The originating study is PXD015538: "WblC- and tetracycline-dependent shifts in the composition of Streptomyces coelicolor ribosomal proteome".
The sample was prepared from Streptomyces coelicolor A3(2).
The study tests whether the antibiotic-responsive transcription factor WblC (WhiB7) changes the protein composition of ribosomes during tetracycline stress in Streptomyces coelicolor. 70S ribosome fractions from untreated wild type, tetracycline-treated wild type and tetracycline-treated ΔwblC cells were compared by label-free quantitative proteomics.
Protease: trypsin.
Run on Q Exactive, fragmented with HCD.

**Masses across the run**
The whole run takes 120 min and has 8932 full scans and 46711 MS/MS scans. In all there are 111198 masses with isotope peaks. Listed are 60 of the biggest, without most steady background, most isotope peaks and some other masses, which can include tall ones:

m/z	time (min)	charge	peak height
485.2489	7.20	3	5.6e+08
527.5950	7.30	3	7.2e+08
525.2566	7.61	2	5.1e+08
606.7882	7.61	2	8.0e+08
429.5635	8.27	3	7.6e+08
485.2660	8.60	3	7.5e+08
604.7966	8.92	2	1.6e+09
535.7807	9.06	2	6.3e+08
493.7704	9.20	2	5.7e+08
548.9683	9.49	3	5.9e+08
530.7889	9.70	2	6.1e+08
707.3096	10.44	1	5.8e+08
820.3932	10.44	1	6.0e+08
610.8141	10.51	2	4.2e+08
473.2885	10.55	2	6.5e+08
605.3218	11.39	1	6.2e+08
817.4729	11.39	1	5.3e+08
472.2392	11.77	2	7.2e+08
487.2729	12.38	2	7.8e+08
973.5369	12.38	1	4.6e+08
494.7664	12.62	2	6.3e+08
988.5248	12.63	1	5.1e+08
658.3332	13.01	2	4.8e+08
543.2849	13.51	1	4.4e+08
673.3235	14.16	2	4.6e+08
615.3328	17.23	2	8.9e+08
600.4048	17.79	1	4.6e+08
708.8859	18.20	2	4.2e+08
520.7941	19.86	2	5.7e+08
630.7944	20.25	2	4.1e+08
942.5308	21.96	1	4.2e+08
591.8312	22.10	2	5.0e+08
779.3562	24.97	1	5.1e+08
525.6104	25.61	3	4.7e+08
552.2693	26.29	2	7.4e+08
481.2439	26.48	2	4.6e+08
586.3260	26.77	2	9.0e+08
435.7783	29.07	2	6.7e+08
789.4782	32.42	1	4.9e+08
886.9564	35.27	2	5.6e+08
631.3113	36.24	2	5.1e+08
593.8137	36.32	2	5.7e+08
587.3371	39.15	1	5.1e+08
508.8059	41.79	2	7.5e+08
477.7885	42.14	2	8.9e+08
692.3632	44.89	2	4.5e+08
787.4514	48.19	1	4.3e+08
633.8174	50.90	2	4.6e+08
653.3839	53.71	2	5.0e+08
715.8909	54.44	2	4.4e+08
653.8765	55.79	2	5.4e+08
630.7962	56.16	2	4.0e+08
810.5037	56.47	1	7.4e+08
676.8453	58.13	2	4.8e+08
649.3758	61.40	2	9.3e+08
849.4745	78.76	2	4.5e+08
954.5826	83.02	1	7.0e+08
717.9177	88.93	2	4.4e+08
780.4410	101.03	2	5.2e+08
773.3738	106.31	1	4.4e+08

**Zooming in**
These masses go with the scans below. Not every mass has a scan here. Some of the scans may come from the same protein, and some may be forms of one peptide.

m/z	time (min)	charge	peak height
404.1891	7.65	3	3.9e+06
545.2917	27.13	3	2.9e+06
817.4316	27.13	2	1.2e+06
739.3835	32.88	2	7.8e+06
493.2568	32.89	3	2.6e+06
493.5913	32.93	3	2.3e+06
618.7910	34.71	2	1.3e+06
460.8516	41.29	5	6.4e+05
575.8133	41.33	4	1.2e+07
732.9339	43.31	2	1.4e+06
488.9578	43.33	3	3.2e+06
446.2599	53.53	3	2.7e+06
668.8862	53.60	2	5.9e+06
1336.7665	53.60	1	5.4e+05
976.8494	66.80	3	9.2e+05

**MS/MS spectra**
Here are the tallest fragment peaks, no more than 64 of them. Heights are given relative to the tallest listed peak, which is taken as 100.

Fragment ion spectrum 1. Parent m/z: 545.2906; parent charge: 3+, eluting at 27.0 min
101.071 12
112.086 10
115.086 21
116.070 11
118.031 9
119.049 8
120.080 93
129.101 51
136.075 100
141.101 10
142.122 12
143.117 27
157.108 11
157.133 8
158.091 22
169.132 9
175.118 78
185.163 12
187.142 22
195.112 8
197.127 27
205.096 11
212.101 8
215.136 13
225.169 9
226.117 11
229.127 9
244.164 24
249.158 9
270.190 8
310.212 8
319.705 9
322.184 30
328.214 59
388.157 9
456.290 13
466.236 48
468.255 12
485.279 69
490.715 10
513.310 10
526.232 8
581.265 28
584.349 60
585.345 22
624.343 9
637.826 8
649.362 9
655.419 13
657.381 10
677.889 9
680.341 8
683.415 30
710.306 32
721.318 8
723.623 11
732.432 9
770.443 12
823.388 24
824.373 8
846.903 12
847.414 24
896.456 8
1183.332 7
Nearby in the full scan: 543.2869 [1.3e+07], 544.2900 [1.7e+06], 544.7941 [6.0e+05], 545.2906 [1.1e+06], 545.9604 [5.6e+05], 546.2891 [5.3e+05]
Fragment ions:
ion	m/z
imm(Q)	101.07
imm(R-NH3)	112.09
imm(Y)	136.08
y1-H2O	157.11
y1-NH3	158.09
y1	175.12
y2-NH3	229.13
b2	270.19
y4	466.24
b4	513.31
y5	581.27
a6	655.42
b6	683.42
y6	710.31
y7	823.39
Top candidate: RLKDGIQLEDGYAR
Match confidence: very high
Alternatives: none

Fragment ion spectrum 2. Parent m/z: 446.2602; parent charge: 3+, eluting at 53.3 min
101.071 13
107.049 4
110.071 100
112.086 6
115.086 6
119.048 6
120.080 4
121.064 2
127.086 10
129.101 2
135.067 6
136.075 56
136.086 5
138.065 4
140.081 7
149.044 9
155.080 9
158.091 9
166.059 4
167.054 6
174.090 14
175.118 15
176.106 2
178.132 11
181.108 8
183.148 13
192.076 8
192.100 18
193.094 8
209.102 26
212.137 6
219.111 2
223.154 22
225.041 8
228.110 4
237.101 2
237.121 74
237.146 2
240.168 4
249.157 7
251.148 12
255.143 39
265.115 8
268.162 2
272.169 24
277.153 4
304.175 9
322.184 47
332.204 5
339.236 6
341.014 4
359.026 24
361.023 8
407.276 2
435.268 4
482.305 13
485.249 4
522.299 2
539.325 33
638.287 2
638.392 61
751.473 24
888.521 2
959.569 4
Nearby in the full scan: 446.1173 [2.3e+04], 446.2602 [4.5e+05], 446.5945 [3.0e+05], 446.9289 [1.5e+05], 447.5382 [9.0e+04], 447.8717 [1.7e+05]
Fragment ions:
ion	m/z
imm(H)	110.07
imm(R-NH3)	112.09
int. GP-CO	127.09
imm(Y)	136.08
int. GP	155.08
y1-NH3	158.09
y1	175.12
int. AH-CO	181.11
int. AH	209.10
int. HI-CO	223.15
a2	237.12
int. YL-CO	249.16
int. HI	251.15
y2-NH3	255.14
b2	265.12
int. GPI	268.16
y2	272.17
int. YL	277.15
int. LAH	322.18
int. LAHI	435.27
y4	482.31
int. YLAH	485.25
y5-NH3	522.30
y5	539.33
y6	638.39
y7	751.47
y9	959.57
Top candidate: TYLAHIVGPIPR
Match confidence: very high
Alternatives: none

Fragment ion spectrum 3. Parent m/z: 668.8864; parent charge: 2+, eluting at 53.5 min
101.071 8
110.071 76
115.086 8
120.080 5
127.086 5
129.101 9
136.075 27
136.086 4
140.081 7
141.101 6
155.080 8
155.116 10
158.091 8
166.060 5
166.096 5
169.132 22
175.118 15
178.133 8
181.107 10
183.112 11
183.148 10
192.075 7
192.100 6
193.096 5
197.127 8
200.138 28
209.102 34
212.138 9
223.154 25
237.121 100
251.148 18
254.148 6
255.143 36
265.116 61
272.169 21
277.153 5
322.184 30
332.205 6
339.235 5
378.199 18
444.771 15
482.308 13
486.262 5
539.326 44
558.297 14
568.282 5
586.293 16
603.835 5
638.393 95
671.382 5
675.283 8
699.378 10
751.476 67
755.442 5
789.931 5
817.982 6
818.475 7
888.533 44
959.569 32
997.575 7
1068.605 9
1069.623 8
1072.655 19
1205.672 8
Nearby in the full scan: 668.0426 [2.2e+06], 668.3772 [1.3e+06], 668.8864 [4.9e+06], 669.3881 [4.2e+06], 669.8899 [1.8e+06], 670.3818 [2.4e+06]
Same neutral mass as scan 2, in a different charge state and at about the same time. Recurring here: scan 2's b2, y1, y2, y4, y5, y6, y7 and y9.
Fragment ions:
ion	m/z
imm(H)	110.07
int. GP-CO	127.09
imm(Y)	136.08
int. GP	155.08
y1-NH3	158.09
y1	175.12
int. AH-CO	181.11
int. AH	209.10
int. HI-CO	223.15
a2	237.12
int. HI	251.15
int. VGP	254.15
y2-NH3	255.14
b2	265.12
y2	272.17
int. YL	277.15
int. LAH	322.18
b3	378.20
y8(2+)	444.77
y4	482.31
y5	539.33
a5	558.30
b5-H2O	568.28
b5	586.29
y6	638.39
a6	671.38
b6	699.38
y7	751.48
y8	888.53
y9	959.57
y10	1072.66
Top candidate: TYLAHIVGPIPR
Match confidence: very high
Alternatives: none
Another precursor seems to contribute: NIPVGTTIHAIELRPGGGAK [z=3] - y6 486.26, y8 755.44, y10 997.58, y11 1068.61, y12 1205.67

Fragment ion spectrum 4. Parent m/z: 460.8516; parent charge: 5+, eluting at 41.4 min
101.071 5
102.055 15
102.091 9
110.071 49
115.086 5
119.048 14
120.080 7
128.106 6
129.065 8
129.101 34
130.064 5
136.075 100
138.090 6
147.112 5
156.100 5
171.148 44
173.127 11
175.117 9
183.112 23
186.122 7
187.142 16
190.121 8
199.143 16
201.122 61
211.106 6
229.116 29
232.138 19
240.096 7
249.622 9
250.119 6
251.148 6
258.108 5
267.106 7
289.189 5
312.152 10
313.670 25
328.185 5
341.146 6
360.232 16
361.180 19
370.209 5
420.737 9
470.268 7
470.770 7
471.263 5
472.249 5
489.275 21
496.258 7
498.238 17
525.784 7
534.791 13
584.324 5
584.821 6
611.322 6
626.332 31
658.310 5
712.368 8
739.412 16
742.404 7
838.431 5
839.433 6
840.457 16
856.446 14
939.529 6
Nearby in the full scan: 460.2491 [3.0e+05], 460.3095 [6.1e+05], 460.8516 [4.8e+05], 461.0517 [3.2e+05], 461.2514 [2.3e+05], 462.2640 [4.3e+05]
Fragment ions:
ion	m/z
imm(Q)	101.07
imm(E)	102.06
imm(H)	110.07
y1-H2O	129.10
imm(Y)	136.08
y1	147.11
a2	171.15
int. VT-CO	173.13
int. VT-H2O	183.11
int. GK	186.12
b2	199.14
int. VT	201.12
int. VE-H2O	211.11
int. VE	229.12
int. EQ-H2O	240.10
int. LH	251.15
int. EQ	258.11
int. HE	267.11
y5(2+)	313.67
b3	328.19
y3	360.23
y6(2+)	370.21
y7(2+)	420.74
y8(2+)	470.27
y8(2+) iso1	470.77
y4-H2O	471.26
y4-NH3	472.25
y4	489.28
y9-H2O(2+)	525.78
y9(2+)	534.79
y10(2+)	584.32
y10(2+) iso1	584.82
y5	626.33
y6	739.41
b7	742.40
b8-H2O	838.43
b8-H2O iso1	839.43
y7	840.46
b8	856.45
y8	939.53
Top candidate: VVEQTGKNYLVEVTLHEGRK via the M+1 peak
Match confidence: very high
Alternatives: none

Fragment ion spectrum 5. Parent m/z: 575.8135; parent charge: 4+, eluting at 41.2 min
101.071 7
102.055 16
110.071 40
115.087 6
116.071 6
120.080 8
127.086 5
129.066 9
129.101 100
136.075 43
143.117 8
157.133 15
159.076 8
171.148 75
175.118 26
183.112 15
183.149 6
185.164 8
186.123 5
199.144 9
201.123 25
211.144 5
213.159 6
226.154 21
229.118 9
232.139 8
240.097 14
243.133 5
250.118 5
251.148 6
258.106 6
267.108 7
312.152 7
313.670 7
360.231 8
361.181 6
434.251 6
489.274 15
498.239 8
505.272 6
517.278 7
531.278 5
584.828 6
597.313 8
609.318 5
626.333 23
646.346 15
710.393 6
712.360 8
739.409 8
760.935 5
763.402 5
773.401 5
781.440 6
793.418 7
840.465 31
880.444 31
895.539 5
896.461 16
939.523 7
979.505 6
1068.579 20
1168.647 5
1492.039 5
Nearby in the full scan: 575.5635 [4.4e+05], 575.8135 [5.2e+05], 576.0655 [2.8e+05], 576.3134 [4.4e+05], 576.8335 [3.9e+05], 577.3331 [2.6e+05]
Fragment ions:
ion	m/z
imm(Q)	101.07
imm(E)	102.06
imm(H)	110.07
y1-H2O	129.10
imm(Y)	136.08
a2	171.15
b2	199.14
y5(2+)	313.67
y3	360.23
y4	489.27
y5-NH3	609.32
y5	626.33
y6	739.41
y7	840.47
y8	939.52
y9	1068.58
Top candidate: VVEQTGKNYLVEVTLHEGRK via the M+1 peak
Match confidence: high
Alternatives: none

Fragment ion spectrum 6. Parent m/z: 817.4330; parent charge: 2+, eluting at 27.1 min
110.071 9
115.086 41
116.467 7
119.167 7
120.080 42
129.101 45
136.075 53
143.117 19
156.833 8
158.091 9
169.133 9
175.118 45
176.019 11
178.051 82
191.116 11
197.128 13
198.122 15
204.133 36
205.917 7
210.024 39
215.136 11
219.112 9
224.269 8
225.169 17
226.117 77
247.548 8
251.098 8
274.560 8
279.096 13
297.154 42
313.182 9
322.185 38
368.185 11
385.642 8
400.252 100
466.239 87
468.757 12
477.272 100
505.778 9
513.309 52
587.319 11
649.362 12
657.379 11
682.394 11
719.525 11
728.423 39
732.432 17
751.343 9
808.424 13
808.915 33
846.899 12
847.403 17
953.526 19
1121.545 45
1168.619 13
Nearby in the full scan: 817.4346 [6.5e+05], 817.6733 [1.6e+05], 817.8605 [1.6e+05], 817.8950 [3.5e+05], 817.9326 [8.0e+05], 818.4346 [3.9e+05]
The same neutral mass as scan 1, at another charge and at about the same time. Shared peaks include scan 1's b4, y1 and y4.
Fragment ions:
ion	m/z
imm(Y)	136.08
y1-NH3	158.09
y1	175.12
y4	466.24
b4	513.31
prec-H2O(2+)	808.42
prec-NH3(2+)	808.92
y10	1121.55
b10	1168.62
Top candidate: RLKDGIQLEDGYAR
Match confidence: low
Alternatives: none

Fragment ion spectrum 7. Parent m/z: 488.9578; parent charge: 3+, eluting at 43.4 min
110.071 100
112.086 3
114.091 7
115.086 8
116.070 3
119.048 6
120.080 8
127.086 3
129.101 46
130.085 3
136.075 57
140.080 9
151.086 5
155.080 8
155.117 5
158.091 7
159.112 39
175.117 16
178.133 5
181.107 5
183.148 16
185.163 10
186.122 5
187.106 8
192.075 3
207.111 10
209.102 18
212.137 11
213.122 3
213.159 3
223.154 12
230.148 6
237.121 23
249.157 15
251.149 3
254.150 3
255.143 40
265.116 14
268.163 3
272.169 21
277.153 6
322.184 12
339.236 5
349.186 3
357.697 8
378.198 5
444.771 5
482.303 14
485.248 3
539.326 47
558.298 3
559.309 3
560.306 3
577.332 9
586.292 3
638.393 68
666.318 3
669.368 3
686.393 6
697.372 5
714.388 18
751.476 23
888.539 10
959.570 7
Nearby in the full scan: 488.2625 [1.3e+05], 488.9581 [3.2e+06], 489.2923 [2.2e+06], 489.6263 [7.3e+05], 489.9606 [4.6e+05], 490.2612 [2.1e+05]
Compared with scan 2, this peptide measures about 128.09 Da heavier. Shared peaks include scan 2's y1, y2, y4, y5, y6, y7 and y9.
Fragment ions:
ion	m/z
imm(H)	110.07
imm(R-NH3)	112.09
int. GP-CO	127.09
imm(Y)	136.08
int. GP	155.08
y1-NH3	158.09
y1	175.12
int. AH-CO	181.11
int. IV-CO	185.16
int. AH	209.10
b2-H2O	212.14
b2-NH3	213.12
int. IV	213.16
int. HI-CO	223.15
b2	230.15
int. TY-CO	237.12
int. YL-CO	249.16
int. HI	251.15
int. VGP	254.15
y2-NH3	255.14
int. TY	265.12
int. GPI	268.16
y2	272.17
int. YL	277.15
int. LAH	322.18
b6-NH3(2+)	349.19
b6(2+)	357.70
int. TYL	378.20
y8(2+)	444.77
y4	482.30
int. YLAH	485.25
y5	539.33
b5-NH3	560.31
b5	577.33
y6	638.39
a6	686.39
b6	714.39
y7	751.48
y8	888.54
y9	959.57
Top candidate: KTYLAHIVGPIPR
Match confidence: very high
Alternatives: none

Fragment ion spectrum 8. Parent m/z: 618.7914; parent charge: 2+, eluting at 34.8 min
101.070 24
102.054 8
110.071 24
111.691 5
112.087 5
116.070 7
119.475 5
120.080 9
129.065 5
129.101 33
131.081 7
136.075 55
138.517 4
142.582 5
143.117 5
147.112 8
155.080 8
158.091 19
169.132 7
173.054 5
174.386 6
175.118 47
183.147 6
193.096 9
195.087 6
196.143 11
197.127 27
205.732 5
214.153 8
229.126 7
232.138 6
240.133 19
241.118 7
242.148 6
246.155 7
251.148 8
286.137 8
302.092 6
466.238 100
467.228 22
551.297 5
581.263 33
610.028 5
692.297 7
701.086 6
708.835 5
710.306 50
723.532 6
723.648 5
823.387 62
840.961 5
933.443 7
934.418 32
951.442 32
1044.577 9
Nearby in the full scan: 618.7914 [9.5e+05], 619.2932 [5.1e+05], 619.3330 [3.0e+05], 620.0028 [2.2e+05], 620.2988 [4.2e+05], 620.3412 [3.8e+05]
Relative to scan 1, the neutral mass is about 397.28 Da lighter. The peaks in common include scan 1's y1, y4, y5, y6 and y7. Moved by the same mass: scan 1's b6 to 286.14 (b3 here).
Fragment ions:
ion	m/z
imm(Q)	101.07
imm(E)	102.05
imm(R-NH3)	112.09
imm(Y)	136.08
y1-NH3	158.09
b2	173.05
y1	175.12
int. IQ-CO	214.15
y2-NH3	229.13
int. IQ	242.15
y2	246.16
b3	286.14
y4	466.24
y5	581.26
y6-H2O	692.30
y6	710.31
y7	823.39
y8-H2O	933.44
y8-NH3	934.42
y8	951.44
Top candidate: DGIQLEDGYAR
Match confidence: very high
Alternatives: none

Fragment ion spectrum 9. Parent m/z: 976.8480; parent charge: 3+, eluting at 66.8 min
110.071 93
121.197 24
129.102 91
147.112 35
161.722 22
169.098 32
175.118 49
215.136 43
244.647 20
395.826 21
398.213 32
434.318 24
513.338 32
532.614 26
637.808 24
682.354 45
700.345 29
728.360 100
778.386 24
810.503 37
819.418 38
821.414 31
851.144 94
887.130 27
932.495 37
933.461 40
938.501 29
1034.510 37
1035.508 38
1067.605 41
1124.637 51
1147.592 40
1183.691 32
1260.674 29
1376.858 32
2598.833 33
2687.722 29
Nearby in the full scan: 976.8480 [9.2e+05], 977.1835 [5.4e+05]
Fragment ions:
ion	m/z
imm(H)	110.07
y1	175.12
b3	398.21
y6	682.35
b13(2+)	728.36
y7	819.42
y8	933.46
y9	1034.51
y9 iso1	1035.51
y10	1147.59
y11	1260.67
Top candidate: LFHVGRLDTETEGVILLTNHGELAHR via the M+1 peak
Match confidence: high
Alternatives: none

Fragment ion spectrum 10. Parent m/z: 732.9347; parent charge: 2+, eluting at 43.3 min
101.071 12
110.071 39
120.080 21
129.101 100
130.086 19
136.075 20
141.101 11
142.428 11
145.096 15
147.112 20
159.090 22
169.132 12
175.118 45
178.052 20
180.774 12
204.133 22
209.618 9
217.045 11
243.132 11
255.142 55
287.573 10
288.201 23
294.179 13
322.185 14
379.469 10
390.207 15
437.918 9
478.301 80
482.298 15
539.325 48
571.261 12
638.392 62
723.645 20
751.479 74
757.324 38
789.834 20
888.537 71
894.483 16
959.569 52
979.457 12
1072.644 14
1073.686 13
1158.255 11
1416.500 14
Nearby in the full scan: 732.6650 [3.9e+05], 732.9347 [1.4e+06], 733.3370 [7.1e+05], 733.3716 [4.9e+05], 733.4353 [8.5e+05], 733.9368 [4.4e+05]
The same neutral mass as scan 7, in a different charge state and at about the same time. The peaks in common include that scan's y1, y4, y5, y6, y7, y8 and y9.
Fragment ions:
ion	m/z
imm(H)	110.07
imm(Y)	136.08
y1	175.12
y2-NH3	255.14
int. LAH	322.19
y4	482.30
y5	539.33
y6	638.39
y7	751.48
y8	888.54
y9	959.57
y10	1072.64
Top candidate: KTYLAHIVGPIPR
Match confidence: very high
Alternatives: none

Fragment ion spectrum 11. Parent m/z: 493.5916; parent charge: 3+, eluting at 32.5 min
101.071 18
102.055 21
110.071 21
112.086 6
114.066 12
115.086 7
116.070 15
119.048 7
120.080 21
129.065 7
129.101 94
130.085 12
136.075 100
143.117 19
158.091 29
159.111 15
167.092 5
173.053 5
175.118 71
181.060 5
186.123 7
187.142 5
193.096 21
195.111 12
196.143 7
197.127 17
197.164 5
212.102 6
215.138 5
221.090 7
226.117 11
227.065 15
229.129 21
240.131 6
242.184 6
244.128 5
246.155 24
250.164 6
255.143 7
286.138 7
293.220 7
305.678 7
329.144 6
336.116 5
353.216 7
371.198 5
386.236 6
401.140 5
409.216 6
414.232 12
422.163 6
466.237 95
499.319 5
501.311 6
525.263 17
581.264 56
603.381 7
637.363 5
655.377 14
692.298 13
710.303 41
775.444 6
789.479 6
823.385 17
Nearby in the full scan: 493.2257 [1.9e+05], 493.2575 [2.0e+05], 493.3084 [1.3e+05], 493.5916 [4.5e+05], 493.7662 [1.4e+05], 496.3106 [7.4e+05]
Fragment ions:
ion	m/z
imm(Q)	101.07
imm(E)	102.06
imm(R-NH3)	112.09
imm(Y)	136.08
y1-NH3	158.09
int. DG	173.05
y1	175.12
int. GY-CO	193.10
int. GY	221.09
y2-NH3	229.13
b2	242.18
int. KD	244.13
y2	246.16
int. DGI	286.14
int. DGY	336.12
a4	386.24
y3	409.22
b4	414.23
y4	466.24
y5	581.26
b6-H2O	637.36
b6	655.38
y6-H2O	692.30
y6	710.30
y7	823.39
Top candidate: LKDGIQLEDGYAR via the M+1 peak
Match confidence: very high
Alternatives: none

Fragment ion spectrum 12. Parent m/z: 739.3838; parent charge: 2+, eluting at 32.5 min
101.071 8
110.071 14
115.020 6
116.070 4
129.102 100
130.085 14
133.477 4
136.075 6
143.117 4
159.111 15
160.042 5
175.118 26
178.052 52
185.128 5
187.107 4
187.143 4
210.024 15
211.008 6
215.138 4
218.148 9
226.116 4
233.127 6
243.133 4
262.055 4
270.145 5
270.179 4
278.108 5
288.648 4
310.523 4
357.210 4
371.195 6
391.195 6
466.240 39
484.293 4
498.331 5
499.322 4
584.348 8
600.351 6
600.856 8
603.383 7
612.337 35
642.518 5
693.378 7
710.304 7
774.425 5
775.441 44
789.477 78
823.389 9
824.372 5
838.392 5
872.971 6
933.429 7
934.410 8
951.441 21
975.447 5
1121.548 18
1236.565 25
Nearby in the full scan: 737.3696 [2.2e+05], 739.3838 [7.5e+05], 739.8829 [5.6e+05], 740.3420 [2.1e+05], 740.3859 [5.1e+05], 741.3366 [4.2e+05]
Against scan 1, this peptide measures about 156.10 Da lighter. Recurring here: that scan's y1, y4, y6 and y7. Moved by the same mass: that scan's b4 to 357.21 (b3 here).
Fragment ions:
ion	m/z
imm(Q)	101.07
imm(Y)	136.08
y1	175.12
b3	357.21
y4	466.24
y6	710.30
y7	823.39
y8-H2O	933.43
y8-NH3	934.41
y8	951.44
y10	1121.55
y11	1236.57
Top candidate: LKDGIQLEDGYAR
Match confidence: very high
Alternatives: none

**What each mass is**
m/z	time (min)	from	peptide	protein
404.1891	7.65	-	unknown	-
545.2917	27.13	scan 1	RLKDGIQLEDGYAR	Pseudouridine synthase (Q9S232)
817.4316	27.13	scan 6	RLKDGIQLEDGYAR (uncertain)	Pseudouridine synthase (Q9S232), if the peptide is right
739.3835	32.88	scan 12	LKDGIQLEDGYAR	Pseudouridine synthase (Q9S232)
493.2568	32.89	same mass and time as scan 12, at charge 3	LKDGIQLEDGYAR	Pseudouridine synthase (Q9S232)
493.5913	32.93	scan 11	LKDGIQLEDGYAR via the M+1 peak	Pseudouridine synthase (Q9S232)
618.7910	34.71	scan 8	DGIQLEDGYAR	Pseudouridine synthase (Q9S232)
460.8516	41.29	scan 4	VVEQTGKNYLVEVTLHEGRK via the M+1 peak	Pseudouridine synthase (Q9S232)
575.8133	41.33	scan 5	VVEQTGKNYLVEVTLHEGRK via the M+1 peak	Pseudouridine synthase (Q9S232)
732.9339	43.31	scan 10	KTYLAHIVGPIPR	Pseudouridine synthase (Q9S232)
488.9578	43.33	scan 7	KTYLAHIVGPIPR	Pseudouridine synthase (Q9S232)
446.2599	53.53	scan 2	TYLAHIVGPIPR	Pseudouridine synthase (Q9S232)
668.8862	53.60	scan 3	TYLAHIVGPIPR	Pseudouridine synthase (Q9S232)
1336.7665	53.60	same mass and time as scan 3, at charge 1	TYLAHIVGPIPR	Pseudouridine synthase (Q9S232)
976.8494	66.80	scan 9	LFHVGRLDTETEGVILLTNHGELAHR via the M+1 peak	Pseudouridine synthase (Q9S232)

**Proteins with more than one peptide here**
- Scans 1, 2, 3, 4, 5, 7, 8, 9, 10, 11 and 12: 7 peptides of Pseudouridine synthase (SCO1768, Q9S232). These scans cover residues 229-254, 264-276, 281-294 and 300-319 of its 371 residues. Scan 6 may belong here too.